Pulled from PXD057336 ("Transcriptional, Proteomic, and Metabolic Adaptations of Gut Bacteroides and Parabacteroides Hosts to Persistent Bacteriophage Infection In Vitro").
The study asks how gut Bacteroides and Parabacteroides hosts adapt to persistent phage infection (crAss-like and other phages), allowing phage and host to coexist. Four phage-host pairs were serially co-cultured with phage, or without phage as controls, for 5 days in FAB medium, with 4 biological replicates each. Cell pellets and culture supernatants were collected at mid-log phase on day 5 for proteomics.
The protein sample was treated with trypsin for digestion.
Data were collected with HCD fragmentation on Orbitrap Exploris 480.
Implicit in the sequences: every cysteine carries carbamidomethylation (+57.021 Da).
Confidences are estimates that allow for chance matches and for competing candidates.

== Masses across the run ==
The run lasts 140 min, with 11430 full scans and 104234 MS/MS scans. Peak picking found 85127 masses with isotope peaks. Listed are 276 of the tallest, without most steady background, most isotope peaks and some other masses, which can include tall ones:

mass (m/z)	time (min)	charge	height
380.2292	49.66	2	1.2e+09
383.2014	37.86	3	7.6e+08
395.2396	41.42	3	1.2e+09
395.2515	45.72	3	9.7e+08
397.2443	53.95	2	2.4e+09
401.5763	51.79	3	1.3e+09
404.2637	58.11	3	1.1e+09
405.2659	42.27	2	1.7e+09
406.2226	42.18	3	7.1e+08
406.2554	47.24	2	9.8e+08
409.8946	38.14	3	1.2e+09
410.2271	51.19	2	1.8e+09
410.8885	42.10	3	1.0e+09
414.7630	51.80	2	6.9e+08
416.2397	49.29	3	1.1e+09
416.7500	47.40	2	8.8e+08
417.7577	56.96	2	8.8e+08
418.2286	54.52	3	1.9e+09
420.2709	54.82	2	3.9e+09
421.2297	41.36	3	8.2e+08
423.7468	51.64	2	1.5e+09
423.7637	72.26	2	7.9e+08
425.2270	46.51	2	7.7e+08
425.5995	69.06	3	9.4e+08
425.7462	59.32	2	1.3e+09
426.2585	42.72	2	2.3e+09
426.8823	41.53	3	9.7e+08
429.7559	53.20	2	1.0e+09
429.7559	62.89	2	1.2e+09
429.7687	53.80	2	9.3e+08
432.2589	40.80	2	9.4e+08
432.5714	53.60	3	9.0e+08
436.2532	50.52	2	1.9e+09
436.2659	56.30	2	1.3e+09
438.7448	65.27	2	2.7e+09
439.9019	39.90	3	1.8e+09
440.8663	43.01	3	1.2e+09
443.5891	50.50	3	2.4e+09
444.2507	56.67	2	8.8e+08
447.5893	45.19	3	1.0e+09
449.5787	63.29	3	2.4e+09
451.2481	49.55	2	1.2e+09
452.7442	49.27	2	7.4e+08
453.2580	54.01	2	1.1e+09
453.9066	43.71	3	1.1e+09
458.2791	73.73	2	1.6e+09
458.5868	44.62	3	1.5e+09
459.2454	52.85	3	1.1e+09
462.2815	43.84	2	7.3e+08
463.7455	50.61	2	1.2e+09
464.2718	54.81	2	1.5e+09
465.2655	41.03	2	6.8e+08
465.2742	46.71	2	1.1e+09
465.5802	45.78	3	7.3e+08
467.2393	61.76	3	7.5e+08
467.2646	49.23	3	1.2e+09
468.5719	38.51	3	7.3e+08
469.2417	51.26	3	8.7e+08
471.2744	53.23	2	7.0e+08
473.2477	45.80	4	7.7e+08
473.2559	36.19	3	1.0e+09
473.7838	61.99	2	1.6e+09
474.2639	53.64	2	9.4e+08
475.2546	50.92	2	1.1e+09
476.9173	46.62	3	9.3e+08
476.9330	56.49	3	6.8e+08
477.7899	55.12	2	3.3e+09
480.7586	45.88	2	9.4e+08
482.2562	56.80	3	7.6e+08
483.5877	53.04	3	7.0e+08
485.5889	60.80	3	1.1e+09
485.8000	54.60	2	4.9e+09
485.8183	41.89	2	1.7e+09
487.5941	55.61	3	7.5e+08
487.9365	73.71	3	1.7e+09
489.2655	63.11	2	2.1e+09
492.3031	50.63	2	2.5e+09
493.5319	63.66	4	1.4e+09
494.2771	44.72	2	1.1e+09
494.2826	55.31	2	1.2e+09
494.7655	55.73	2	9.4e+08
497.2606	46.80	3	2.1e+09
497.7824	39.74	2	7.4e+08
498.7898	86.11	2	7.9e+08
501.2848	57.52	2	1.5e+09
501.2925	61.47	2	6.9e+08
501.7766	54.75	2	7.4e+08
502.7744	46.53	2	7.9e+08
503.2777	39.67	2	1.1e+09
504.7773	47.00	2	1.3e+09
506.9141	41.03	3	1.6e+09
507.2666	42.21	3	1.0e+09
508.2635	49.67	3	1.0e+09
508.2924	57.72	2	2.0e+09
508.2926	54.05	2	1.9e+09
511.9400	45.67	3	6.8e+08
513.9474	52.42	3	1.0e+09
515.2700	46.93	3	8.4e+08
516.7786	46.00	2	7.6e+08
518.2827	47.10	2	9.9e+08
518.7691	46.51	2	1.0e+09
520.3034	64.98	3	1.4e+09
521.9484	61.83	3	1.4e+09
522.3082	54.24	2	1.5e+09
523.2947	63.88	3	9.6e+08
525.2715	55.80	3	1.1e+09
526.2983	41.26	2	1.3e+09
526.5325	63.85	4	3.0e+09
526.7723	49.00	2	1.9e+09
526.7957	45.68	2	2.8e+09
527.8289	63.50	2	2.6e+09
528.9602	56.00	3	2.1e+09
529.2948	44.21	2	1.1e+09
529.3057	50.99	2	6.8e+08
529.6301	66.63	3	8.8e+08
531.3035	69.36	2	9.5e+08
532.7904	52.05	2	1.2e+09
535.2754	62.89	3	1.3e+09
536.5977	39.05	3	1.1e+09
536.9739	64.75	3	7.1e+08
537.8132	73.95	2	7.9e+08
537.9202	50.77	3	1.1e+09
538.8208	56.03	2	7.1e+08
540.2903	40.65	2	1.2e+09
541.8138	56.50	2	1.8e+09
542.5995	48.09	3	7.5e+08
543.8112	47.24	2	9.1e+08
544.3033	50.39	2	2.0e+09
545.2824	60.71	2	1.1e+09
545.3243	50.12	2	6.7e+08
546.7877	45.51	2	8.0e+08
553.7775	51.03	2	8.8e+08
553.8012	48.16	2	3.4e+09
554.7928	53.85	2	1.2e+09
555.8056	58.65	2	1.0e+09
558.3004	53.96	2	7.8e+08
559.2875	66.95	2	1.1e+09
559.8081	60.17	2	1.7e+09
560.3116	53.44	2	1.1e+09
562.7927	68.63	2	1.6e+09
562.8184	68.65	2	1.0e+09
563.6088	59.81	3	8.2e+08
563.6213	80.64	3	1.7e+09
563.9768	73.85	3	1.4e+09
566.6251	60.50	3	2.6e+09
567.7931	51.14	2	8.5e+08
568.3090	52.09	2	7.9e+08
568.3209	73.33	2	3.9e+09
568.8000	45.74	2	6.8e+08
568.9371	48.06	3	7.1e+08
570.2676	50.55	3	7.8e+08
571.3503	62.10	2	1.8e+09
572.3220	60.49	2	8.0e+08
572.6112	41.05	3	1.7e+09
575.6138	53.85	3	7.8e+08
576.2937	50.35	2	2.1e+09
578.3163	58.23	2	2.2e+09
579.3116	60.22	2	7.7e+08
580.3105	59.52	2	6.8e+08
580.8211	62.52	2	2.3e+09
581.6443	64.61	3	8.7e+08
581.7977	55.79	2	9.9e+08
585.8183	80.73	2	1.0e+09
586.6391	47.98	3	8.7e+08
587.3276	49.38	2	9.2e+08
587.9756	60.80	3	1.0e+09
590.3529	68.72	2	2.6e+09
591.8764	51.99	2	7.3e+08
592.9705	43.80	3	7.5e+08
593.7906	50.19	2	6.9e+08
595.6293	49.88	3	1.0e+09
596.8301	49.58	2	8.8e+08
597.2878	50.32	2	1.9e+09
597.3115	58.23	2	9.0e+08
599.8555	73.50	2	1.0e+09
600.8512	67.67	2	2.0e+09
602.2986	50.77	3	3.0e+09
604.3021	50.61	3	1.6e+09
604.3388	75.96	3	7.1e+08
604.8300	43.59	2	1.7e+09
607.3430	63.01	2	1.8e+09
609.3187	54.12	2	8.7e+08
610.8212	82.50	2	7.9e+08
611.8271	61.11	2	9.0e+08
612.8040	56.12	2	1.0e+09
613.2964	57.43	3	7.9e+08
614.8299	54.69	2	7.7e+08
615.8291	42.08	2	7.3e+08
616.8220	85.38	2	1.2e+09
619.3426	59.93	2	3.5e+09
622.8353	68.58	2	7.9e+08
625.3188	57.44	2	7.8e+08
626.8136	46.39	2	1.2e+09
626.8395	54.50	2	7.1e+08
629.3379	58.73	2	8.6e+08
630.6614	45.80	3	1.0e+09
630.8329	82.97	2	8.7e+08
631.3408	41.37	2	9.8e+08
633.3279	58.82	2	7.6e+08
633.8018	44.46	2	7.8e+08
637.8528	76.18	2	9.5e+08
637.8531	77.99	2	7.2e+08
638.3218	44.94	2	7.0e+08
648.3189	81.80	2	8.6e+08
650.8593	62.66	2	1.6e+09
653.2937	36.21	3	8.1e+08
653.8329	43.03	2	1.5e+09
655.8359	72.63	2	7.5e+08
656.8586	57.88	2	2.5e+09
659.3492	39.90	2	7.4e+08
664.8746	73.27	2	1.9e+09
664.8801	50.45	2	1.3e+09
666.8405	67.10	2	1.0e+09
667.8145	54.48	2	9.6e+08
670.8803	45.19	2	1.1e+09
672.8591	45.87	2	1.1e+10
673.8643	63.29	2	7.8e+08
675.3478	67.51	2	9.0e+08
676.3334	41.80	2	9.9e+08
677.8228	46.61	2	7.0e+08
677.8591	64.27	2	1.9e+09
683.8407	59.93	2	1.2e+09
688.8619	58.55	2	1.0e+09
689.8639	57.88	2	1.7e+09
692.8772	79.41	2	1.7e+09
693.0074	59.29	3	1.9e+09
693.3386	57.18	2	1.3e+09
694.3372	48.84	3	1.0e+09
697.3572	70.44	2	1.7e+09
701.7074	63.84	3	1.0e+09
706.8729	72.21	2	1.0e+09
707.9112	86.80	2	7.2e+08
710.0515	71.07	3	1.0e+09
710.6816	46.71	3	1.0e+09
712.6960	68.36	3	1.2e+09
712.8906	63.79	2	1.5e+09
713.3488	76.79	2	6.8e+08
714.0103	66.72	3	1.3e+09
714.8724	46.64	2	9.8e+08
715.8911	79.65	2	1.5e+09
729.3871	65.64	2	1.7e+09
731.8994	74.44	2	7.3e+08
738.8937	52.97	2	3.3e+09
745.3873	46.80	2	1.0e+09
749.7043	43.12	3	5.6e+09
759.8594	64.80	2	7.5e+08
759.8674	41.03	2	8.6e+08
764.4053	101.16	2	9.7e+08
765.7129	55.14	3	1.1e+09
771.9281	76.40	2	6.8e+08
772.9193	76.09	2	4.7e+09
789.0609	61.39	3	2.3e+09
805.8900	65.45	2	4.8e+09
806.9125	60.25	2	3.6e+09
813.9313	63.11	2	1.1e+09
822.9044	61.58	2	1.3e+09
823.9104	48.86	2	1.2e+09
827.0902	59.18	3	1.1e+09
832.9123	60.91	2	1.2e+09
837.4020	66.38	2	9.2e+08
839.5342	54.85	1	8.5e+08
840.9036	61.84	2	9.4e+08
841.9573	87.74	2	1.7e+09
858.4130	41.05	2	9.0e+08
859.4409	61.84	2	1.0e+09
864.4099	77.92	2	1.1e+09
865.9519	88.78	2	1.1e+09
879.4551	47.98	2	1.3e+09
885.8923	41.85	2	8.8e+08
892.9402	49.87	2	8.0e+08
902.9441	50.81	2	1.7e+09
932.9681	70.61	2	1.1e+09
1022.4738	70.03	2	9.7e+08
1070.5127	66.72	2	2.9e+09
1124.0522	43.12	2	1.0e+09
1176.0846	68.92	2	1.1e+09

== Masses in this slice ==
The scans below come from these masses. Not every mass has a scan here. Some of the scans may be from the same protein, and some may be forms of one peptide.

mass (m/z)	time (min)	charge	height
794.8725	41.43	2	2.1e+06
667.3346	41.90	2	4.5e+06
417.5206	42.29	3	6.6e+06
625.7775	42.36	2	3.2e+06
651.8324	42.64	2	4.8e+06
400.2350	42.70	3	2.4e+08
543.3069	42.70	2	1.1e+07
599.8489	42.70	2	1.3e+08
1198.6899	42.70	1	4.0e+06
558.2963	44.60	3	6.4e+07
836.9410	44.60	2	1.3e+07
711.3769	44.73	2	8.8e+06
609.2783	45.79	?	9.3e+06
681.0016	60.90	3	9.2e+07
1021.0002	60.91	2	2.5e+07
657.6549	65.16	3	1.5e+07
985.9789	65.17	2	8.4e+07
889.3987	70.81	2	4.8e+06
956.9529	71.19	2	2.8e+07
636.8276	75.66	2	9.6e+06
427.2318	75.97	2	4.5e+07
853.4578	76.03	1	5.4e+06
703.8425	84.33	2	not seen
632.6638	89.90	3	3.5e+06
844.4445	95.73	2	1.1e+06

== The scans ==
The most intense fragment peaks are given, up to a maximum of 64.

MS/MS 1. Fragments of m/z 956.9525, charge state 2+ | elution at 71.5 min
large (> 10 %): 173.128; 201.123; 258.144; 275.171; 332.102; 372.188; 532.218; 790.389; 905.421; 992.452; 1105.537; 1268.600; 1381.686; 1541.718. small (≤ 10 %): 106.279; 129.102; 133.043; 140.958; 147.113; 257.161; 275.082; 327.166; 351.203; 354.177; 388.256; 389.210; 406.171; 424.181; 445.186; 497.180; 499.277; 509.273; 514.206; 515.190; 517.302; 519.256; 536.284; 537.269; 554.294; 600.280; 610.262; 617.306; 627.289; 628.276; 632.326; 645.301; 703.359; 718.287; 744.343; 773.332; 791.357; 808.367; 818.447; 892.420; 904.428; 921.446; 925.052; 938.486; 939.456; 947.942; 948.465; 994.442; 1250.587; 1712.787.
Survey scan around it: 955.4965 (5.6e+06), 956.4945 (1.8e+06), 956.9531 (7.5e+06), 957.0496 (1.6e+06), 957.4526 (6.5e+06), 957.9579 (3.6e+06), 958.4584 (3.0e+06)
Ion assignments:
- y(1) +K, 147.113
- y(2) +Q, 275.171
- y(3) +I, 388.256
- y(4) +E, 517.302
- y(5) +D, 632.326
- y(6) +A, 703.359
- y(7) +S, 790.389
- y(8) +D, 905.421
- y(9) +S, 992.452
- y(10) +L, 1105.537
- y(11) +Y, 1268.600
- y(12) +I, 1381.686
- y(13) +C, 1541.718
- y(15) +GN, 1712.787
- b(2) +SL, 201.123
- b(3) +G, 258.144
- b(4) +N, 372.188
- b(5) +C, 532.218
- b(6) +I, 645.301
- b(7) +Y, 808.367
- b(8) +L, 921.446
- y(1)-H2O, 129.102
- y(2)-H2O, 257.161
- y(11)-H2O, 1250.587
- b(4)-H2O, 354.177
- b(5)-H2O, 514.206
- b(5)-NH3, 515.190
- b(6)-H2O, 627.289
- b(6)-NH3, 628.276
- b(8)-NH3, 904.428
- a(2), 173.128
- a(6), 617.306
- prec-H2O²⁺, 947.942
- int(NC), 275.082
- int(GNC), 332.102
- int(LGNC), 445.186
- imm. C(cam), 133.043
Interpretation: SLGNCIYLSDSADEIQK
Certainty: 99%

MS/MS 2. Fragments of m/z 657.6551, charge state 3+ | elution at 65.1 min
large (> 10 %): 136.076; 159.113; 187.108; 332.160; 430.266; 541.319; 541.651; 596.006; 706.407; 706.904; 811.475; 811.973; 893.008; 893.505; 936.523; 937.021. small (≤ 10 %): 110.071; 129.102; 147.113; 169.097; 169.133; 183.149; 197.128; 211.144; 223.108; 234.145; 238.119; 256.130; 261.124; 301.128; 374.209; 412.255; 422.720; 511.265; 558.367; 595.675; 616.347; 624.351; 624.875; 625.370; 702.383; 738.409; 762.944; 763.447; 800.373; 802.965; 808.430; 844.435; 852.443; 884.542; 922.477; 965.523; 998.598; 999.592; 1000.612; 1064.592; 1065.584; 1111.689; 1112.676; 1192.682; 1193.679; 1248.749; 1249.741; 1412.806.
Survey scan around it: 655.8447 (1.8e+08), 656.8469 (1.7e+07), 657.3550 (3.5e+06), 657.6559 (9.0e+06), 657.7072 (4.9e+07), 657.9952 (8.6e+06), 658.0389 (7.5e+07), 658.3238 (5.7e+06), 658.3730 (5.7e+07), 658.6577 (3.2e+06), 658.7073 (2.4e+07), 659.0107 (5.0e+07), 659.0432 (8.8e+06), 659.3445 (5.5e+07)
Ion assignments:
- y(3) +QAR, 374.209
- y(5) +LE, 616.347
- y(7) +PM, 844.435
- y(7)²⁺, 422.720
- b(3)-H2O, 256.130
Interpretation: ATTVPVGEDQEPMLEQAR
Certainty: 60%
Other candidates: other (40%)
Likely interfering peptide: VSYPIYHINNIVKPVSK [z=3] - y(1) 147.113, b(2) 187.108, y(2) 234.145, y(4) 430.266, y(9) 998.598, y(10) 1111.689, y(11) 1248.749

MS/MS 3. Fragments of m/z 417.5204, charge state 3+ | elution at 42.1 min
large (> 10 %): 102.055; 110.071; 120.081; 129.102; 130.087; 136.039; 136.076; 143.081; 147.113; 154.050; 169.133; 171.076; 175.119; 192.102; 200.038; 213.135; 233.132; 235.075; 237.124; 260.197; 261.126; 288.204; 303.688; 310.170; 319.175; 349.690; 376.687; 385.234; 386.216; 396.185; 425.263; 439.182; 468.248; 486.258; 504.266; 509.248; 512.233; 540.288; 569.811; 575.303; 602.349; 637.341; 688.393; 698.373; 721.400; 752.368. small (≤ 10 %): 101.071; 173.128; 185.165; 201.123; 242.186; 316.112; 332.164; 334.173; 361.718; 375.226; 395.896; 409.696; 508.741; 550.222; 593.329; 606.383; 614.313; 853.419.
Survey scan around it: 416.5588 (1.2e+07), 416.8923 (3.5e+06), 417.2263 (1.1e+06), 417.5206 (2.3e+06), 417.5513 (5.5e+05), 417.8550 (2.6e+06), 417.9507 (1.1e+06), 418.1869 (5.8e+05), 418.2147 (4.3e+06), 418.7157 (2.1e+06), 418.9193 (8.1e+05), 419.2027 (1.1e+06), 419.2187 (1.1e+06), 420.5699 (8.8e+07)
Ion assignments:
- y(1) +R, 175.119
- y(2) +L, 288.204
- y(3) +H, 425.263
- y(3)²⁺, 213.135
- y(4) +D, 540.288
- y(5) +P, 637.341
- y(5)²⁺, 319.175
- y(6) +D, 752.368
- y(6)²⁺, 376.687
- y(7) +T, 853.419
- y(8)²⁺ +Y, 508.741
- b(2) +SM(ox), 235.075
- y(5)-H2O²⁺, 310.170
- b(2)-CH4SO, 171.076
- prec-CH4SO³⁺, 396.185
- imm. H, 110.071
- imm. Y, 136.076
Interpretation: SM(ox)YTDPDHLR
Certainty: 99%
Likely interfering peptide: M(ox)LAEDLK [z=2] - y(1) 147.113, y(2) 260.197, b(2) 261.126, b(3) 332.164, y(3) 375.226, y(4) 504.266, y(5) 575.303

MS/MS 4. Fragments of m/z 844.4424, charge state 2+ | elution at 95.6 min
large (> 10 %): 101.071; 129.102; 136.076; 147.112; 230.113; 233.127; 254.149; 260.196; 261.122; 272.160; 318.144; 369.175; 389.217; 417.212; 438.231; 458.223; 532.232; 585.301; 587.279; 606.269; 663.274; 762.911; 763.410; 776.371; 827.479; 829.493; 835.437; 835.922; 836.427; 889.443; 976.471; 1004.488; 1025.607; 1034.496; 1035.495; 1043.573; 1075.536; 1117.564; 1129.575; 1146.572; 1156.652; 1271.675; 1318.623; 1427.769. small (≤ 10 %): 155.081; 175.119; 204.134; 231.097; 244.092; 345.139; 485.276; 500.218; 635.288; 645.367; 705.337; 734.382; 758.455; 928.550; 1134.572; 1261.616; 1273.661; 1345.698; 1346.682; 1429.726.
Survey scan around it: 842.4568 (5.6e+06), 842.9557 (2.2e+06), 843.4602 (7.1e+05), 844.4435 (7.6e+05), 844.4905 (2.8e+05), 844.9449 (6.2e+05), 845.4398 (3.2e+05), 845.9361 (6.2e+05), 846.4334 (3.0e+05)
Ion assignments:
- y(1) +R, 175.119
- y(6), 645.367
- y(7) +L, 758.455
- y(8) +A, 829.493
- y(9) +V, 928.550
- y(10) +P, 1025.607
- y(11) +M, 1156.652
- y(12) +D, 1271.675
- y(14) +GV, 1427.769
- y(15)²⁺ +P, 762.911
- b(2) +YP, 261.122
- b(3) +G, 318.144
- b(4) +V, 417.212
- b(6) +DM, 663.274
- a(2), 233.127
- a(4), 389.217
- a(6), 635.288
- prec-H2O²⁺, 835.437
- prec-NH3²⁺, 835.922
- int(PGV), 254.149
- int(PGVD), 369.175
- int(PGVDM), 500.218
- imm. Q, 101.071
- imm. Y, 136.076
- y(15)²⁺+i, 763.410
- prec-NH3²⁺+i, 836.427
Interpretation: YPGVDMPVALTQIAGR
Certainty: 99%
Likely interfering peptide: LTQDILDLAVANNCK [z=2] - y(1) 147.112, b(4) 458.223, y(5) 606.269, y(6) 705.337, y(7) 776.371, y(10) 1117.564

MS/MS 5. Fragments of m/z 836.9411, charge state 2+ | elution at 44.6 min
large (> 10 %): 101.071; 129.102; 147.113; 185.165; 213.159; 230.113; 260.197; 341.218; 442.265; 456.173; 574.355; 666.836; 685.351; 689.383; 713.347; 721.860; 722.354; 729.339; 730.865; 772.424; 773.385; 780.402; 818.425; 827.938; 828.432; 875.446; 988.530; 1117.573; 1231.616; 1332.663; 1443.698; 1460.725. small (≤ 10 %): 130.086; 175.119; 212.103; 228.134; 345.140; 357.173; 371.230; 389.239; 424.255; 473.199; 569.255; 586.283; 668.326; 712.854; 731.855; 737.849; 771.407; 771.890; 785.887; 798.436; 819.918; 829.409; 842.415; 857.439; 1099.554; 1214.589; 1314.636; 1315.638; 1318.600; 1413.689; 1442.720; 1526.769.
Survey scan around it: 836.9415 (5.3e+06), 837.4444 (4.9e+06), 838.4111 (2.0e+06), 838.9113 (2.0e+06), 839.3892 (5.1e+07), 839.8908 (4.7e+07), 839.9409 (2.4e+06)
Ion assignments:
- y(1) +K, 147.113
- y(2) +I, 260.197
- y(3) +E, 389.239
- y(5) +GK, 574.355
- y(6) +D, 689.383
- y(7) +E, 818.425
- y(8) +G, 875.446
- y(9) +I, 988.530
- y(10) +E, 1117.573
- y(11) +N, 1231.616
- y(12) +T, 1332.663
- y(12)²⁺, 666.836
- y(13) +Q, 1460.725
- y(13)²⁺, 730.865
- y(14)²⁺ +V, 780.402
- b(2) +LV, 213.159
- b(3) +Q, 341.218
- b(4) +T, 442.265
- b(6) +NE, 685.351
- b(7) +I, 798.436
- b(13), 1413.689
- b(14) +I, 1526.769
- y(1)-H2O, 129.102
- y(1)-NH3, 130.086
- y(3)-H2O, 371.230
- y(8)-H2O, 857.439
- y(10)-H2O, 1099.554
- y(11)-NH3, 1214.589
- y(12)-NH3, 1315.638
- y(13)-H2O, 1442.720
- y(13)-NH3, 1443.698
- y(13)-H2O²⁺, 721.860
- y(13)-NH3²⁺, 722.354
- y(14)-NH3²⁺, 771.890
- b(4)-H2O, 424.255
- b(6)-NH3, 668.326
- a(2), 185.165
- prec-H2O²⁺, 827.938
- prec-NH3²⁺, 828.432
- int(QT-H2O), 212.103
- int(VQ), 228.134
- int(QT), 230.113
- int(TNE), 345.140
- int(QTNE), 473.199
- imm. Q, 101.071
Interpretation: LVQTNEIGEDGKEIK
Certainty: 99%

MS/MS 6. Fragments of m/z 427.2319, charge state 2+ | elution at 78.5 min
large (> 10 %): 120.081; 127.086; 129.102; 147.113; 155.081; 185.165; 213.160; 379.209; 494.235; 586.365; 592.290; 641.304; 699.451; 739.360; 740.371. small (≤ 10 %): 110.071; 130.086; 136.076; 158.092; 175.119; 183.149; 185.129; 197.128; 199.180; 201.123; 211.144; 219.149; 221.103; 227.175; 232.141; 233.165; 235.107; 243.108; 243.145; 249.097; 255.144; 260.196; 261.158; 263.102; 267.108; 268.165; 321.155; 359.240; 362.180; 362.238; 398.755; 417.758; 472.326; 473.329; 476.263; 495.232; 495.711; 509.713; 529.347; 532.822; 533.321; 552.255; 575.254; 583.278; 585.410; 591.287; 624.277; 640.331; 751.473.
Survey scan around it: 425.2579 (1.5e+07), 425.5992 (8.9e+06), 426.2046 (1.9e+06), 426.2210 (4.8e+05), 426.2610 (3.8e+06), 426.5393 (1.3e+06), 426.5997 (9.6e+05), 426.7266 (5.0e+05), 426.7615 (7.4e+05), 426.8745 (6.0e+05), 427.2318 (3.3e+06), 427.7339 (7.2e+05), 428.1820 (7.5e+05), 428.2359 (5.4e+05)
Ion assignments:
- y(1) +R, 175.119
- y(2) +G, 232.141
- y(3) +F, 379.209
- y(4) +D, 494.235
- y(5) +F, 641.304
- y(5)²⁺, 321.155
- y(6) +V, 740.371
- b(2) +LV, 213.160
- y(1)-NH3, 158.092
- y(3)-NH3, 362.180
- y(5)-NH3, 624.277
- a(2), 185.165
- int(FD-CO), 235.107
- int(FD), 263.102
- imm. F, 120.081
Interpretation: LVFDFGR
Certainty: 99%

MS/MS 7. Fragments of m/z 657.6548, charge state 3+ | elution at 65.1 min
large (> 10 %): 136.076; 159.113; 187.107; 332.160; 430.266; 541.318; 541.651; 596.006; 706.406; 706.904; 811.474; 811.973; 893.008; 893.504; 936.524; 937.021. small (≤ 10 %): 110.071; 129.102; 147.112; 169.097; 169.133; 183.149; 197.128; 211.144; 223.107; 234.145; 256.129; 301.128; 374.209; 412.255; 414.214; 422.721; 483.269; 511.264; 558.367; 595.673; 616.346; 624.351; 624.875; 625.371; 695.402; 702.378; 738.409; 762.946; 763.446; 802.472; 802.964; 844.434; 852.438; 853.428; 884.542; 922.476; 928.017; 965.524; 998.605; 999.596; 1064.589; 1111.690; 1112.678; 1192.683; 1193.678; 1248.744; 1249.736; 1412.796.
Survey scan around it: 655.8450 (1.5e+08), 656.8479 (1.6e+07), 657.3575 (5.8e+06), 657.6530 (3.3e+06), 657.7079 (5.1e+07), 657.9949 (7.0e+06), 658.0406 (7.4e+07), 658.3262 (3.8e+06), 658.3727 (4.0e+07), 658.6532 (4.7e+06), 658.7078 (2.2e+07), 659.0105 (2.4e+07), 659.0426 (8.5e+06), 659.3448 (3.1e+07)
Ion assignments:
- y(3) +QAR, 374.209
- y(5) +LE, 616.346
- y(7) +PM, 844.434
- y(7)²⁺, 422.721
- y(7)-NH3²⁺, 414.214
- b(3)-H2O, 256.129
Interpretation: ATTVPVGEDQEPMLEQAR
Certainty: 60%
Other candidates: other (40%)
Likely interfering peptide: VSYPIYHINNIVKPVSK [z=3] - y(1) 147.112, b(2) 187.107, y(2) 234.145, y(4) 430.266, y(9) 998.605, y(10) 1111.690, y(11) 1248.744

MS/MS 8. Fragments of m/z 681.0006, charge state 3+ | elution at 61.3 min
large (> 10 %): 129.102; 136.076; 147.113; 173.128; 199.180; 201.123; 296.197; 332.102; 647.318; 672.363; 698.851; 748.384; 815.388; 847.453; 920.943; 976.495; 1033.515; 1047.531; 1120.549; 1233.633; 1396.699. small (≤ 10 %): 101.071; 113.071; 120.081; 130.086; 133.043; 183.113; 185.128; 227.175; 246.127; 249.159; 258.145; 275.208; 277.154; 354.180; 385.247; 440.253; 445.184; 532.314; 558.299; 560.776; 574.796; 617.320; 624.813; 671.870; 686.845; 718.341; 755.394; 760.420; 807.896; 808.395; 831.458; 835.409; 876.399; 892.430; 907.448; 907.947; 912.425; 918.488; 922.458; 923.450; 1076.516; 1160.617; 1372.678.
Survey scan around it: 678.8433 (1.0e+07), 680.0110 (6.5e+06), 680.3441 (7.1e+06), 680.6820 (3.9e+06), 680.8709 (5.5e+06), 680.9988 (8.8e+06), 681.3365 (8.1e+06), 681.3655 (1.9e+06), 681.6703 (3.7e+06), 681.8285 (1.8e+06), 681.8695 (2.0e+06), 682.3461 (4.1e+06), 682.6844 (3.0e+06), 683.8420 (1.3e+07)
Relative to scan 1, this peptide measures about 128.09 Da heavier. The peaks in common include that scan's b(2), b(3) and y(1). Moved by the same mass: that scan's y(5) to 760.420 (y(6) here), y(6) to 831.458 (y(7) here), y(7) to 918.488 (y(8) here), y(8) to 1033.515 (y(9) here), y(9) to 1120.549 (y(10) here).
Ion assignments:
- y(1) +K, 147.113
- y(2) +K, 275.208
- y(6), 760.420
- y(7) +A, 831.458
- y(8) +S, 918.488
- y(9) +D, 1033.515
- y(10) +S, 1120.549
- y(10)²⁺, 560.776
- y(11) +L, 1233.633
- y(11)²⁺, 617.320
- y(12) +Y, 1396.699
- y(12)²⁺, 698.851
- y(13)²⁺ +I, 755.394
- y(14)²⁺ +C, 835.409
- y(15)²⁺ +N, 892.430
- y(16)²⁺ +G, 920.943
- b(2) +SL, 201.123
- b(3) +G, 258.145
- y(1)-H2O, 129.102
- y(1)-NH3, 130.086
- y(16)-NH3²⁺, 912.425
- b(2)-H2O, 183.113
- b(4)-H2O, 354.180
- a(2), 173.128
- int(IY-CO), 249.159
- int(IY), 277.154
- int(GNC), 332.102
- int(LGNC), 445.184
- imm. Q, 101.071
- imm. C(cam), 133.043
- imm. Y, 136.076
Interpretation: SLGNCIYLSDSADEIQKK
Certainty: 99%

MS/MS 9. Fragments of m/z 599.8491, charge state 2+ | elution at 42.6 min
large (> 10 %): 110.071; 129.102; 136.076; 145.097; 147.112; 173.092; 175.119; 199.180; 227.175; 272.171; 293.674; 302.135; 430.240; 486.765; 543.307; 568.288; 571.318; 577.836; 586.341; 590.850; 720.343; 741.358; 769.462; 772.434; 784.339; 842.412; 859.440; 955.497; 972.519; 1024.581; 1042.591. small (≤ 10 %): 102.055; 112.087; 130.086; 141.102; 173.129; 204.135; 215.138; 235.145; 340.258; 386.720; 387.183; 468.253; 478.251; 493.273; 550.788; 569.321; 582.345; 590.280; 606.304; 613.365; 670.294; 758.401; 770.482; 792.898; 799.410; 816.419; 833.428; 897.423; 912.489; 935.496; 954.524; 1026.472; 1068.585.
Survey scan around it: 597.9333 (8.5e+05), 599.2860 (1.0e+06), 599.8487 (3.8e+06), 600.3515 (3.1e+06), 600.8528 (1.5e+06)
Ion assignments:
- y(1) +R, 175.119
- y(4) +PTG, 430.240
- y(5) +R, 586.341
- y(5)²⁺, 293.674
- y(7) +GD, 758.401
- y(8) +T, 859.440
- y(9) +L, 972.519
- y(9)²⁺, 486.765
- y(10)²⁺ +I, 543.307
- b(2) +II, 227.175
- b(3) +L, 340.258
- b(7), 769.462
- b(10) +PTG, 1024.581
- y(5)-NH3, 569.321
- y(7)-NH3, 741.358
- y(8)-NH3, 842.412
- y(9)-H2O, 954.524
- y(9)-NH3, 955.497
- y(9)-NH3²⁺, 478.251
- y(10)-NH3, 1068.585
- a(2), 199.180
- prec-H2O²⁺, 590.850
- int(LT), 215.138
- imm. R-NH3, 112.087
Interpretation: IILTGDRPTGR
Certainty: 99%

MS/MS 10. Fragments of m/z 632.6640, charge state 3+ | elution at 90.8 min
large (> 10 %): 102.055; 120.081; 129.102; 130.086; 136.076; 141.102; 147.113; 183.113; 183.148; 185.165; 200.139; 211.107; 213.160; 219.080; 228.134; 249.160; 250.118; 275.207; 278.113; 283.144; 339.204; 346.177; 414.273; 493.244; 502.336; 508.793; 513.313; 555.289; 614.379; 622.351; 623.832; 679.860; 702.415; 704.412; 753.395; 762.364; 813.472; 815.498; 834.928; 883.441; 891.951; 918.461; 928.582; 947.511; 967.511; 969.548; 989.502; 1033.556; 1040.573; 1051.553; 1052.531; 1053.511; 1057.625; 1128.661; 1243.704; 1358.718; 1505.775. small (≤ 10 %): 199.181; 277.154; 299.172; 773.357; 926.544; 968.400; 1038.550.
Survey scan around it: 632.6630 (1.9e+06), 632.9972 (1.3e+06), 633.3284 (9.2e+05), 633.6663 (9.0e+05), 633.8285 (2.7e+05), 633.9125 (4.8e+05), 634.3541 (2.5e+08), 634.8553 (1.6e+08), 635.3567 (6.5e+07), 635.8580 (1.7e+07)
Ion assignments:
- y(1) +K, 147.113
- y(2) +K, 275.207
- y(4) +QV, 502.336
- y(6) +AE, 702.415
- y(7) +I, 815.498
- y(8) +L, 928.582
- y(9) +E, 1057.625
- y(10) +A, 1128.661
- y(11)²⁺ +D, 622.351
- y(12) +D, 1358.718
- y(12)²⁺, 679.860
- y(13) +F, 1505.775
- y(13)²⁺, 753.395
- y(14)²⁺ +Y, 834.928
- y(15)²⁺ +N, 891.951
- b(2) +IN, 228.134
- b(8), 968.400
- y(1)-H2O, 129.102
- y(1)-NH3, 130.086
- y(15)-NH3²⁺, 883.441
- b(2)-NH3, 211.107
- a(2), 200.139
- int(NY-CO), 250.118
- int(NY), 278.113
- imm. E, 102.055
- imm. F, 120.081
- imm. Y, 136.076
Interpretation: INYFDDAELIAEQVKK
Certainty: 99%

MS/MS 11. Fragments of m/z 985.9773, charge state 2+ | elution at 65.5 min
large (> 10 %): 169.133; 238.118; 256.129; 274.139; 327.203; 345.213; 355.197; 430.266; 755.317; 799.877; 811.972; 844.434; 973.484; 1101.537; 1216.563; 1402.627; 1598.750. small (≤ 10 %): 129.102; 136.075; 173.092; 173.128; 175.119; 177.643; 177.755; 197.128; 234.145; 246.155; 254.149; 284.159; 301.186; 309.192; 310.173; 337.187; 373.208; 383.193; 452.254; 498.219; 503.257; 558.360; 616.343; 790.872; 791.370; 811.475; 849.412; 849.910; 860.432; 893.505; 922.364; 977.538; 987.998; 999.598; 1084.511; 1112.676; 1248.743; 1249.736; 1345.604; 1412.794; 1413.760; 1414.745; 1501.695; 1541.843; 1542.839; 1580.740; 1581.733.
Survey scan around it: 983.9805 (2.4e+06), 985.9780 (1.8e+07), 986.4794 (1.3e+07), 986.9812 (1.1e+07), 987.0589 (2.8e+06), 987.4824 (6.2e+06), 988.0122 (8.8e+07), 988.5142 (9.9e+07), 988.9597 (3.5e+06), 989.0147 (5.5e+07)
Ion assignments:
- y(1) +R, 175.119
- y(2) +A, 246.155
- y(4) +EQ, 503.257
- y(5) +L, 616.343
- y(7) +PM, 844.434
- y(8) +E, 973.484
- y(9) +Q, 1101.537
- y(10) +D, 1216.563
- y(11) +E, 1345.604
- y(12) +G, 1402.627
- y(13) +V, 1501.695
- y(14) +P, 1598.750
- y(14)²⁺, 799.877
- y(15)²⁺ +V, 849.412
- b(2) +AT, 173.092
- b(3) +T, 274.139
- b(4) +V, 373.208
- y(9)-NH3, 1084.511
- y(14)-NH3, 1581.733
- y(14)-H2O²⁺, 790.872
- y(14)-NH3²⁺, 791.370
- b(3)-H2O, 256.129
- b(4)-H2O, 355.197
- b(5)-H2O, 452.254
- a(4), 345.213
- int(VP-CO), 169.133
- int(VP), 197.128
- int(PVG), 254.149
- int(PVGE), 383.193
- int(PVGED), 498.219
- y(15)²⁺+i, 849.910
Interpretation: ATTVPVGEDQEPMLEQAR
Certainty: 99%
Likely interfering peptide: VSYPIYHINNIVKPVSK [z=2] - y(2) 234.145, y(4) 430.266, y(5) 558.360, b(7) 860.432, y(11) 1248.743, b(12) 1413.760, b(13) 1541.843

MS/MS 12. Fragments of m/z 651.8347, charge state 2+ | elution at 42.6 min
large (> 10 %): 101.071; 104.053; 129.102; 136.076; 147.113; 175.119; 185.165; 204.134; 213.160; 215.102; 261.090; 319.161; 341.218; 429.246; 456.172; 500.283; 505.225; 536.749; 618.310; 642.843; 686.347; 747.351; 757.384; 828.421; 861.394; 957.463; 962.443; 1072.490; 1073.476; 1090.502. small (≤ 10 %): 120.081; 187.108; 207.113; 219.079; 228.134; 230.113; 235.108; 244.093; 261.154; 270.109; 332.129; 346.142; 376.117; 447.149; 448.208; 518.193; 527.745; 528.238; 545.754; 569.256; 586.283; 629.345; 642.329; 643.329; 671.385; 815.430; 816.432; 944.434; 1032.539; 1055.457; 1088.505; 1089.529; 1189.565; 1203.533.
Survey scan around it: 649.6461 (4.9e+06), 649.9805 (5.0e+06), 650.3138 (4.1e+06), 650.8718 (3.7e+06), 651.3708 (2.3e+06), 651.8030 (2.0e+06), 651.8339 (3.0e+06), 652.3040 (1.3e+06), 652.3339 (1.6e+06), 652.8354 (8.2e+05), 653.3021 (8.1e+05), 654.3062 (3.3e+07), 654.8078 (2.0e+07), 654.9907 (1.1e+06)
Against scan 5, this peptide measures about 370.21 Da lighter. Shared peaks include that scan's b(2), b(3) and y(1). Moved by the same mass: that scan's y(6) to 319.161 (y(3) here), y(7) to 448.208 (y(4) here), y(8) to 505.225 (y(5) here), y(9) to 618.310 (y(6) here), y(10) to 747.351 (y(7) here).
Ion assignments:
- y(1) +K, 147.113
- y(2) +G, 204.134
- y(3) +D, 319.161
- y(4) +E, 448.208
- y(5) +G, 505.225
- y(6) +I, 618.310
- y(7) +E, 747.351
- y(8) +N, 861.394
- y(9) +T, 962.443
- y(10) +Q, 1090.502
- y(10)²⁺, 545.754
- y(11) +V, 1189.565
- b(2) +LV, 213.160
- b(3) +Q, 341.218
- y(1)-H2O, 129.102
- y(2)-NH3, 187.108
- y(9)-H2O, 944.434
- y(10)-H2O, 1072.490
- y(10)-NH3, 1073.476
- y(10)-H2O²⁺, 536.749
- y(11)-H2O²⁺, 586.283
- a(2), 185.165
- int(VQ), 228.134
- int(QT), 230.113
- int(NE), 244.093
- imm. Q, 101.071
Interpretation: LVQTNEIGEDGK
Certainty: 90%
Likely interfering peptide: VDMEAAGEAPANK [z=2] - b(2) 215.102, y(2) 261.154, b(3) 346.142, y(4) 429.246, y(5) 500.283, y(7) 686.347, y(8) 757.384, y(9) 828.421, y(10) 957.463, y(11) 1088.505, y(12) 1203.533

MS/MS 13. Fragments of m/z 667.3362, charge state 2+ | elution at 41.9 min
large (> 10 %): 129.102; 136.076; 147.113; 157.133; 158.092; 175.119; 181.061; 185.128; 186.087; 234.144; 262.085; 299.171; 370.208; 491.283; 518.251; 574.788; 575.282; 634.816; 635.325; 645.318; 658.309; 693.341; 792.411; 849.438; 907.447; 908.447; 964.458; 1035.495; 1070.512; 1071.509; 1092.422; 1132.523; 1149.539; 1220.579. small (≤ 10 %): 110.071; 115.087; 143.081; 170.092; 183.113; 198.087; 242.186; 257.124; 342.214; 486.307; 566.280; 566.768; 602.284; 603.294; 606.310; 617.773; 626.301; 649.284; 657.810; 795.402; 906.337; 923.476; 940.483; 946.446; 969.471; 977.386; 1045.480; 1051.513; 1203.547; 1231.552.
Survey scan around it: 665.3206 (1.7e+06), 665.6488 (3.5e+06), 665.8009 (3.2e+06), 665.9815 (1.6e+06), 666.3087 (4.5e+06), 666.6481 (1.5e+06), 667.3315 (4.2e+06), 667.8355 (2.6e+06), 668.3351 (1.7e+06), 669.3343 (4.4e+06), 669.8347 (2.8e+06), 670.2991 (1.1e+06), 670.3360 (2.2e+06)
Ion assignments:
- y(1) +K, 147.113
- y(2) +S, 234.144
- y(5) +GSI, 491.283
- y(6) +D, 606.310
- y(7) +S, 693.341
- y(8) +V, 792.411
- y(9) +G, 849.438
- y(10) +N(deam), 964.458
- y(11) +A, 1035.495
- y(11)²⁺, 518.251
- y(12) +N, 1149.539
- y(13) +A, 1220.579
- b(2) +IA, 185.128
- b(3) +N, 299.171
- b(4) +A, 370.208
- y(1)-H2O, 129.102
- y(10)-H2O, 946.446
- y(13)-NH3, 1203.547
- y(13)-NH3²⁺, 602.284
- a(2), 157.133
- a(4), 342.214
- int(AN-CO), 158.092
- int(AN), 186.087
- int(ANA), 257.124
Interpretation: IANAN(deam)GVSDGSISK
Certainty: 99%

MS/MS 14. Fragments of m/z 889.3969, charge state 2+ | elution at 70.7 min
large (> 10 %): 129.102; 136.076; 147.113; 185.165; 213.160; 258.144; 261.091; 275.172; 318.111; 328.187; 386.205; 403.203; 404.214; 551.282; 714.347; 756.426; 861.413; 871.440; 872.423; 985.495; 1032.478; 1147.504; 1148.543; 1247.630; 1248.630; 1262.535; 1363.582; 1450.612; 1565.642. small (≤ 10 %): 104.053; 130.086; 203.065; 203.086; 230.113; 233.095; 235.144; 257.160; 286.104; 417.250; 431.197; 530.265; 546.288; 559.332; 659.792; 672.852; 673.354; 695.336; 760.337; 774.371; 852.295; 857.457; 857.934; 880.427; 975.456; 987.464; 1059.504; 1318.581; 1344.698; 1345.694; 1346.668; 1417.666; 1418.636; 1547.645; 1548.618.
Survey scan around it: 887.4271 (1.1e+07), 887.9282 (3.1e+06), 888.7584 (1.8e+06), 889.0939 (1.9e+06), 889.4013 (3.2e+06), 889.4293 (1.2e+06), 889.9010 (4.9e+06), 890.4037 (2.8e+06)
Ion assignments:
- y(1) +K, 147.113
- y(2) +Q, 275.172
- y(3) +E, 404.214
- y(4) +F, 551.282
- y(5) +Y, 714.347
- y(6) +F, 861.413
- y(7) +N, 975.456
- y(8) +G, 1032.478
- y(9) +D, 1147.504
- y(10) +D, 1262.535
- y(11) +T, 1363.582
- y(12) +S, 1450.612
- y(13) +D, 1565.642
- b(2) +LV, 213.160
- b(3) +D, 328.187
- y(1)-H2O, 129.102
- y(1)-NH3, 130.086
- y(2)-H2O, 257.160
- y(2)-NH3, 258.144
- y(3)-H2O, 386.205
- y(13)-NH3, 1548.618
- a(2), 185.165
- int(DS), 203.065
- imm. Y, 136.076
Interpretation: LVDSTDDGNFYFEQK
Certainty: 99%
Likely interfering peptide: MEGLVQADKCEGVVYNDPIEAAQK [z=3] - b(2) 261.091, b(3) 318.111, b(4) 431.197, b(5) 530.265, y(5) 546.288, y(7) 756.426, y(9) 985.495, y(11) 1247.630, b(12) 1318.581

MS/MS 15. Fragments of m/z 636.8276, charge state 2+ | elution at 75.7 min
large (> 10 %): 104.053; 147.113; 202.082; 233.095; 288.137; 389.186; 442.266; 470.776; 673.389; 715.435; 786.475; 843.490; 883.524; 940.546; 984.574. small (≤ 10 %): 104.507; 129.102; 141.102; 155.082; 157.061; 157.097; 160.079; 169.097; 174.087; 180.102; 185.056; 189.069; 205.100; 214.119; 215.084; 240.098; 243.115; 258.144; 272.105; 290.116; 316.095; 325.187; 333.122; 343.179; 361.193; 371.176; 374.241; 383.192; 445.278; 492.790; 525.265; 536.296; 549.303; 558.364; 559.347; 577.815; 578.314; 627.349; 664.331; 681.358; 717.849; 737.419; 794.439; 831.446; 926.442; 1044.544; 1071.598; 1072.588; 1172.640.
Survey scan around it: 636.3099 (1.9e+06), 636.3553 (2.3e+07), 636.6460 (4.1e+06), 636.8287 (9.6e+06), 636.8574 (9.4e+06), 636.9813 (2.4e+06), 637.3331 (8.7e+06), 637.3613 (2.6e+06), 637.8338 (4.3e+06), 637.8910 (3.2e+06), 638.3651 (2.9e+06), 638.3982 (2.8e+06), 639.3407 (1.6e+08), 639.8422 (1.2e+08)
Ion assignments:
- y(1) +K, 147.113
- y(3) +NL, 374.241
- y(4) +A, 445.278
- y(5) +I, 558.364
- y(6) +D, 673.389
- y(7) +I, 786.475
- y(8) +G, 843.490
- y(9) +P, 940.546
- y(9)²⁺, 470.776
- y(10) +M, 1071.598
- y(10)²⁺, 536.296
- b(2) +SN, 202.082
- b(3) +M, 333.122
- y(1)-H2O, 129.102
- b(2)-NH3, 185.056
- b(3)-NH3, 316.095
- a(2), 174.087
- int(PG), 155.082
- int(PGID), 383.192
- imm. M, 104.053
Interpretation: SNMPGIDIANLK
Certainty: 90%

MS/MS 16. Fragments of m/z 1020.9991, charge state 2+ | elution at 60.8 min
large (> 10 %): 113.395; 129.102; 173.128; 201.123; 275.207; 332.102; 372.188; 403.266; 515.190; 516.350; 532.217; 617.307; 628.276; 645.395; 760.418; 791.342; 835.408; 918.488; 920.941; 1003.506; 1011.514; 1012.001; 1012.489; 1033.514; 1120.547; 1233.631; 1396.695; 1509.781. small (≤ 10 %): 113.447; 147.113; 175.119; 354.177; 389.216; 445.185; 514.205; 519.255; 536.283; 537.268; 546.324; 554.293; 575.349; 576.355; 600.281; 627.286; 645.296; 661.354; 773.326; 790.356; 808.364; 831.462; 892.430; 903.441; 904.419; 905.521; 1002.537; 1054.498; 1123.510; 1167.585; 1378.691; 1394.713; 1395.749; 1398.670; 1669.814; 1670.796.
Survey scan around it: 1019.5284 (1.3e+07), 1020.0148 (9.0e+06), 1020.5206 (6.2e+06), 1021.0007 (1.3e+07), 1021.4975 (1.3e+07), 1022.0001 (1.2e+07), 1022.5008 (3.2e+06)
Same neutral mass as scan 8, at another charge and at about the same time. Shared peaks include scan 8's y(8), y(9), y(10), y(11), y(12), y(14)²⁺, y(15)²⁺ and y(16)²⁺.
Ion assignments:
- y(1) +K, 147.113
- y(2) +K, 275.207
- y(3) +Q, 403.266
- y(4) +I, 516.350
- y(5) +E, 645.395
- y(6) +D, 760.418
- y(7) +A, 831.462
- y(8) +S, 918.488
- y(9) +D, 1033.514
- y(10) +S, 1120.547
- y(11) +L, 1233.631
- y(12) +Y, 1396.695
- y(13) +I, 1509.781
- y(14) +C, 1669.814
- y(14)²⁺, 835.408
- y(15)²⁺ +N, 892.430
- y(16)²⁺ +G, 920.941
- b(2) +SL, 201.123
- b(4) +GN, 372.188
- b(5) +C, 532.217
- b(6) +I, 645.296
- b(7) +Y, 808.364
- b(10) +LSD, 1123.510
- y(1)-H2O, 129.102
- y(12)-H2O, 1378.691
- b(4)-H2O, 354.177
- b(5)-H2O, 514.205
- b(5)-NH3, 515.190
- b(6)-H2O, 627.286
- b(6)-NH3, 628.276
- b(7)-H2O, 790.356
- b(7)-NH3, 791.342
- b(8)-H2O, 903.441
- b(8)-NH3, 904.419
- a(2), 173.128
- a(6), 617.307
- prec-H2O²⁺, 1012.001
- prec-NH3²⁺, 1012.489
- int(GNC), 332.102
- int(LGNC), 445.185
Interpretation: SLGNCIYLSDSADEIQKK
Certainty: 99%

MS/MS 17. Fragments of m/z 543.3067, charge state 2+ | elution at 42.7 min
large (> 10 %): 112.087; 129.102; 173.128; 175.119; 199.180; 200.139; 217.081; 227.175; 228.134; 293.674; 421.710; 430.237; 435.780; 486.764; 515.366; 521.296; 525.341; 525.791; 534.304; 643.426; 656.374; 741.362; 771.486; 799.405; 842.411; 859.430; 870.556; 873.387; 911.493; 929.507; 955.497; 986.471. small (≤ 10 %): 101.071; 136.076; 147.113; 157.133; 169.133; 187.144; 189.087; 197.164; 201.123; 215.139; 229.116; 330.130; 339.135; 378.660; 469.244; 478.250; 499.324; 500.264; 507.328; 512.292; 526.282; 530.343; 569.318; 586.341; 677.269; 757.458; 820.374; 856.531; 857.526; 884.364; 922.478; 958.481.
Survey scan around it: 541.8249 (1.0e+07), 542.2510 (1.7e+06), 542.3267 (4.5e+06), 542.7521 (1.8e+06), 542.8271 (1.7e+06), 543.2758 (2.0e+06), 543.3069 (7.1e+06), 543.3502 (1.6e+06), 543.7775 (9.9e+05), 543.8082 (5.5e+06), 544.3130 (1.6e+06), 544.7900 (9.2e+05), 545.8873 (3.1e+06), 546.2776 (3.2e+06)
Relative to scan 9, this peptide measures about 113.08 Da lighter. The two peak together, so the shorter may have broken off the longer in the ion source. Shared peaks include scan 9's b(2), y(1), y(4), y(5), y(5)²⁺, y(8) and y(9)²⁺. Shifted by that mass: that scan's b(7) to 656.374 (b(6) here), b(10) to 911.493 (b(9) here).
Ion assignments:
- y(1) +R, 175.119
- y(4) +PTG, 430.237
- y(5) +R, 586.341
- y(5)²⁺, 293.674
- y(8) +TGD, 859.430
- y(9)²⁺ +L, 486.764
- b(2) +IL, 227.175
- b(6), 656.374
- b(9) +PTG, 911.493
- y(5)-NH3, 569.318
- y(7)-NH3, 741.362
- y(8)-NH3, 842.411
- y(8)-NH3²⁺, 421.710
- y(9)-NH3, 955.497
- y(9)-NH3²⁺, 478.250
- a(2), 199.180
- prec-H2O²⁺, 534.304
- int(LT-CO), 187.144
- int(LT), 215.139
- imm. R-NH3, 112.087
Interpretation: ILTGDRPTGR
Certainty: 99%

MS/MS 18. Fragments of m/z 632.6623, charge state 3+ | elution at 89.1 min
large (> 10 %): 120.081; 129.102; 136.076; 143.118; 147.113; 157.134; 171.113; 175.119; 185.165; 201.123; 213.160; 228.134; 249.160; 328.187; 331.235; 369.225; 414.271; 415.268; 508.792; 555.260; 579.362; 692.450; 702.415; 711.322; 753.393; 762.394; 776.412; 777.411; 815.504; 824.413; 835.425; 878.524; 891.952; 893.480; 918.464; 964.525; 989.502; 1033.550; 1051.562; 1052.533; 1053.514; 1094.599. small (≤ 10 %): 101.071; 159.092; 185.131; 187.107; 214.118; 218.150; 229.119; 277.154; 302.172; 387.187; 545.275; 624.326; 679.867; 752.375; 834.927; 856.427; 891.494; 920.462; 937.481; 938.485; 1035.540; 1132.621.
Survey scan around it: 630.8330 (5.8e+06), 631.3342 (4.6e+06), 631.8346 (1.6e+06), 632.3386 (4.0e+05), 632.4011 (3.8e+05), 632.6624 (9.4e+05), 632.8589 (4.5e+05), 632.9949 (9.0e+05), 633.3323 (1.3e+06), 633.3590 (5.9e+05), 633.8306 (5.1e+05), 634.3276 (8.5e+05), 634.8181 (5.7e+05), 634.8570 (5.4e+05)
Same precursor as scan 10, but 2 min earlier. The peaks in common include scan 10's b(2), y(1), y(6), y(7), y(12)²⁺, y(13)²⁺, y(14)²⁺ and y(15)²⁺.
Ion assignments:
- y(1) +K, 147.113
- y(6), 702.415
- y(7) +I, 815.504
- y(12)²⁺, 679.867
- y(13)²⁺ +F, 753.393
- y(14)²⁺ +Y, 834.927
- y(15)²⁺ +N, 891.952
- b(2) +IN, 228.134
- y(1)-H2O, 129.102
- imm. Q, 101.071
- imm. F, 120.081
- imm. Y, 136.076
- y(14)²⁺+i, 835.425
Interpretation: INYFDDAELIAEQVKK
Certainty: 90%

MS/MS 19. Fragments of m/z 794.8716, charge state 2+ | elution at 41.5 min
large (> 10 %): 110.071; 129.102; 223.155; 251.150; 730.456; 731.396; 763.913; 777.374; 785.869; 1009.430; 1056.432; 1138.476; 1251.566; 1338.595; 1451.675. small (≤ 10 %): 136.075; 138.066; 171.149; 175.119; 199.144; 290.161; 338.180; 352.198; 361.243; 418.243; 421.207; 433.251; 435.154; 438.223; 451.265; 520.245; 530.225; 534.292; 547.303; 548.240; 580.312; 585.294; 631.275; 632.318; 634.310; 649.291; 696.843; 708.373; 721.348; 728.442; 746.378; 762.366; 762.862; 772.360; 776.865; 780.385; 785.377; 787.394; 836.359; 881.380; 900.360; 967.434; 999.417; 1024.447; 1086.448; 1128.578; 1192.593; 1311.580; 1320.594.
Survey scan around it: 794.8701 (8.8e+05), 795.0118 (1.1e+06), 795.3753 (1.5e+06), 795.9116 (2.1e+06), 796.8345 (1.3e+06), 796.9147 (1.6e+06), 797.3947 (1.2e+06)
Ion assignments:
- y(1) +R, 175.119
- y(4) +ATA, 418.243
- y(6) +SE, 634.310
- y(7) +S, 721.348
- y(8) +C, 881.380
- y(9) +Q, 1009.430
- y(10) +E, 1138.476
- y(11) +L, 1251.566
- y(12) +S, 1338.595
- y(13) +L, 1451.675
- b(2) +HL, 251.150
- b(3) +S, 338.180
- b(4) +L, 451.265
- b(5) +E, 580.312
- b(6) +Q, 708.373
- y(12)-H2O, 1320.594
- b(4)-H2O, 433.251
- b(9)-H2O, 1024.447
- a(2), 223.155
- prec-H2O²⁺, 785.869
- imm. H, 110.071
Interpretation: HLSLEQCSSEATAR
Certainty: 99%

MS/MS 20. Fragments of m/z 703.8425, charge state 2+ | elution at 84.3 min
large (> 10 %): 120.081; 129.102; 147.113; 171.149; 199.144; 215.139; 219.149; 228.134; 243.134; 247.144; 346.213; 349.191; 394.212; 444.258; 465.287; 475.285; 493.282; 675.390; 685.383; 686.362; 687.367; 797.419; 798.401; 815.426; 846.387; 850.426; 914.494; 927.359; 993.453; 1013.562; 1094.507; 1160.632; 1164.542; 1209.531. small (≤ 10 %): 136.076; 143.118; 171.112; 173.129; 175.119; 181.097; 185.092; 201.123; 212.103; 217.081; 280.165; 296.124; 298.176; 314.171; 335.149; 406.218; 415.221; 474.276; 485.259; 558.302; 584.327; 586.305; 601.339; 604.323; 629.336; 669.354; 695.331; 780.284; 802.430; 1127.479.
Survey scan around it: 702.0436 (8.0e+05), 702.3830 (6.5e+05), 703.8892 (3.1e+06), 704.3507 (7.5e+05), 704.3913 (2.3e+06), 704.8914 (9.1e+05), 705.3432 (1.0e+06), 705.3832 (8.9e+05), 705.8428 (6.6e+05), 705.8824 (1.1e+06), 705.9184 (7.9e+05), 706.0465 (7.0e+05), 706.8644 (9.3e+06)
Ion assignments:
- y(1) +K, 147.113
- y(6), 850.426
- y(9) +ANE, 1164.542
- b(2) +LE, 243.134
- b(3) +A, 314.171
- y(1)-H2O, 129.102
- a(2), 215.139
- prec-NH3²⁺, 695.331
- imm. F, 120.081
Interpretation: LEANEPLCFWK
Certainty: 90%
Likely interfering peptide: FVFVVQPDNTLK [z=2] - b(2) 247.144, b(3) 394.212, y(4) 475.285, b(4) 493.282, y(6) 687.367, y(7) 815.426, y(8) 914.494, y(9) 1013.562, y(10) 1160.632

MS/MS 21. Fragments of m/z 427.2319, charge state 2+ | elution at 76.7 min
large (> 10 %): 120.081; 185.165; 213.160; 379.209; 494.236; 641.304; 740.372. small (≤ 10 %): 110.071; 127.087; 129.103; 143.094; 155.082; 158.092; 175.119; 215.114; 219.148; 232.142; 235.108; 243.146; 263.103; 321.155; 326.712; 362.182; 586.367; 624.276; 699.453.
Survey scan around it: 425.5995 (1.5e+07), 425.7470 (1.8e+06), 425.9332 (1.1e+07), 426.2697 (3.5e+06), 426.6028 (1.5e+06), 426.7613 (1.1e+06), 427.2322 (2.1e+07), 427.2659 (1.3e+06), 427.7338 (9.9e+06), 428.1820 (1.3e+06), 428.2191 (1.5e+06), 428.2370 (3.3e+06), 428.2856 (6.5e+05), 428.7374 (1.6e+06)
Same precursor as scan 6, but 2 min earlier. Shared peaks include scan 6's b(2), y(1), y(2), y(3), y(4), y(5), y(5)²⁺ and y(6).
Ion assignments:
- y(1) +R, 175.119
- y(2) +G, 232.142
- y(3) +F, 379.209
- y(4) +D, 494.236
- y(5) +F, 641.304
- y(5)²⁺, 321.155
- y(6) +V, 740.372
- b(2) +LV, 213.160
- y(1)-NH3, 158.092
- y(2)-NH3, 215.114
- y(3)-NH3, 362.182
- y(5)-NH3, 624.276
- a(2), 185.165
- int(FD-CO), 235.108
- int(FD), 263.103
- imm. F, 120.081
Interpretation: LVFDFGR
Certainty: 99%

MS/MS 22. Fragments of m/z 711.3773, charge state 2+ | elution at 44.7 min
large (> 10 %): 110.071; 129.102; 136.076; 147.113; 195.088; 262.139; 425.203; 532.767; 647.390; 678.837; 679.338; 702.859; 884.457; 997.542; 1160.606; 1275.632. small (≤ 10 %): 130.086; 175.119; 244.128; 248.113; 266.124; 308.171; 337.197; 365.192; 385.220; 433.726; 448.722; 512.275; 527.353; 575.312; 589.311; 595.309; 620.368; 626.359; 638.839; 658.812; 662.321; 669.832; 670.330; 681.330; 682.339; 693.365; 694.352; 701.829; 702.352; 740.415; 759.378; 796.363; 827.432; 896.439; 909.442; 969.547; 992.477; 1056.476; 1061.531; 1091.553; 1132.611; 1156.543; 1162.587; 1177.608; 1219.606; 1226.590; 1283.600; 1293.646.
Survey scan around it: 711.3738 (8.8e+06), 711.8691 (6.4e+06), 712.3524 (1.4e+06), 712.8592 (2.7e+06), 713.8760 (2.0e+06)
Ion assignments:
- y(1) +K, 147.113
- y(2) +D, 262.139
- y(3) +Y, 425.203
- y(5) +GL, 595.309
- y(6) +S, 682.339
- b(3) +RVE, 385.220
- b(5) +LQ, 626.359
- b(7) +NS, 827.432
- b(8) +G, 884.457
- b(9) +L, 997.542
- b(10) +Y, 1160.606
- b(11) +D, 1275.632
- y(1)-H2O, 129.102
- y(1)-NH3, 130.086
- y(2)-H2O, 244.128
- b(8)-H2O²⁺, 433.726
- a(9), 969.547
- a(10), 1132.611
- prec-NH3²⁺, 702.859
- imm. Y, 136.076
Interpretation: RVELQNSGLYDK
Certainty: 90%
Likely interfering peptide: HGAVM(ox)IDNSSAFR [z=2] - y(1) 175.119, b(2) 195.088, b(3) 266.124, b(4) 365.192, y(6) 681.330, y(7) 796.363, y(8) 909.442, y(9) 1056.476, y(11) 1226.590, y(12) 1283.600

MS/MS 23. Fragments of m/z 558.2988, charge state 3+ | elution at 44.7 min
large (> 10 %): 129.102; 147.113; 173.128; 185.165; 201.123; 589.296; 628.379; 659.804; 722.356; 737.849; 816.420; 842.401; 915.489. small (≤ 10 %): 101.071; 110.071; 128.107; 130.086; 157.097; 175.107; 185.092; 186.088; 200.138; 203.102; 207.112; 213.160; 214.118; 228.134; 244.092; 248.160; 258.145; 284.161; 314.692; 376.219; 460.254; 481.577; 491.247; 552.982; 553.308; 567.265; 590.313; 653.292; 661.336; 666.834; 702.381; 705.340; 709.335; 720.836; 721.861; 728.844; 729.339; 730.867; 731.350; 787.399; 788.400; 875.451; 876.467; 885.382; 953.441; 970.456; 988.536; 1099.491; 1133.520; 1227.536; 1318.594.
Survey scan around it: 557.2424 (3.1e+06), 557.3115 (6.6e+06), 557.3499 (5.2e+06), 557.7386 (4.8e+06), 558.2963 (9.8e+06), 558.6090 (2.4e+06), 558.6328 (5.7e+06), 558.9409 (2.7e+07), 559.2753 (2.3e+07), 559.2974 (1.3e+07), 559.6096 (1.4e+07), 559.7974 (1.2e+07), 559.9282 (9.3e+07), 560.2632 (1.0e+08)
Same neutral mass as scan 5, in a different charge state and at about the same time. The peaks in common include that scan's b(2), y(1), y(8), y(9), y(12)²⁺ and y(13)²⁺.
Ion assignments:
- y(1) +K, 147.113
- y(8), 875.451
- y(9) +I, 988.536
- y(12)²⁺ +TNE, 666.834
- y(13)²⁺ +Q, 730.867
- b(2) +LV, 213.160
- y(1)-H2O, 129.102
- y(1)-NH3, 130.086
- y(13)-H2O²⁺, 721.861
- y(13)-NH3²⁺, 722.356
- a(2), 185.165
- imm. Q, 101.071
Interpretation: LVQTNEIGEDGKEIK
Certainty: 90%
Likely interfering peptide: TTVNLESTPR [z=2] - b(2) 203.102, y(4) 460.254, y(5) 589.296, y(6) 702.381, y(7) 816.420, y(8) 915.489

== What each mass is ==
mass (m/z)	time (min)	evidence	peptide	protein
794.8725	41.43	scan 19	HLSLEQCSSEATAR	Uncharacterized protein (A0A139LJJ5)
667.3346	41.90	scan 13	IANAN(deam)GVSDGSISK	PKD domain-containing protein (A0AB37MBD4)
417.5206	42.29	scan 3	SM(ox)YTDPDHLR	trpS2
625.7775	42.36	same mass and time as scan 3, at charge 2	SM(ox)YTDPDHLR	trpS2
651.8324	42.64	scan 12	LVQTNEIGEDGK	PKD domain-containing protein (A0AB37MBD4)
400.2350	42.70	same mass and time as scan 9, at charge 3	IILTGDRPTGR	trpS2
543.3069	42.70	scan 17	ILTGDRPTGR	trpS2
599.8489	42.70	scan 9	IILTGDRPTGR	trpS2
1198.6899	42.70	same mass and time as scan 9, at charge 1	IILTGDRPTGR	trpS2
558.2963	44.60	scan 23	LVQTNEIGEDGKEIK	PKD domain-containing protein (A0AB37MBD4)
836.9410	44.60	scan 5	LVQTNEIGEDGKEIK	PKD domain-containing protein (A0AB37MBD4)
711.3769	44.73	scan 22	RVELQNSGLYDK	trpS2
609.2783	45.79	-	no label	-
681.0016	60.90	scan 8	SLGNCIYLSDSADEIQKK	trpS2
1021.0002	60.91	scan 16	SLGNCIYLSDSADEIQKK	trpS2
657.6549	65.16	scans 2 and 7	ATTVPVGEDQEPMLEQAR (uncertain)	trpS2, if the peptide is right
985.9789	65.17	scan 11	ATTVPVGEDQEPMLEQAR	trpS2
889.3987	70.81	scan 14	LVDSTDDGNFYFEQK	PKD domain-containing protein (A0AB37MBD4)
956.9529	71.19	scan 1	SLGNCIYLSDSADEIQK	trpS2
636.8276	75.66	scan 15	SNMPGIDIANLK	PKD domain-containing protein (A0AB37MBD4)
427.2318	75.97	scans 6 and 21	LVFDFGR	PKD domain-containing protein (A0AB37MBD4)
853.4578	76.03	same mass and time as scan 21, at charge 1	LVFDFGR	PKD domain-containing protein (A0AB37MBD4)
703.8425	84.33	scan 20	LEANEPLCFWK	PKD domain-containing protein (A0AB37MBD4)
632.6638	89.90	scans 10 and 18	INYFDDAELIAEQVKK	a variant or close relative of trpS2
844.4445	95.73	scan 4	YPGVDMPVALTQIAGR	Uncharacterized protein (A0A139LJJ5)

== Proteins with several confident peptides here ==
- Scans 1, 3, 8, 9, 10, 11, 16, 17, 18 and 22: 8 peptides of Tryptophan--tRNA ligase (trpS2, A0A6N2XF02, Bacteroides intestinalis) or of its close relatives. Scans 2 and 7 may belong here too.
- Scans 4 and 19: 2 peptides of Uncharacterized protein (HMPREF2531_01870, A0A139LJJ5, Bacteroides intestinalis). These scans cover residues 29-44 and 65-78 of its 408 residues.
- Scans 5, 6, 12, 13, 14, 15, 20, 21 and 23: 7 peptides of PKD domain-containing protein (DWZ32_06660, A0AB37MBD4, Bacteroides intestinalis). These scans cover residues 101-114, 218-232, 236-265 and 391-405 of its 467 residues.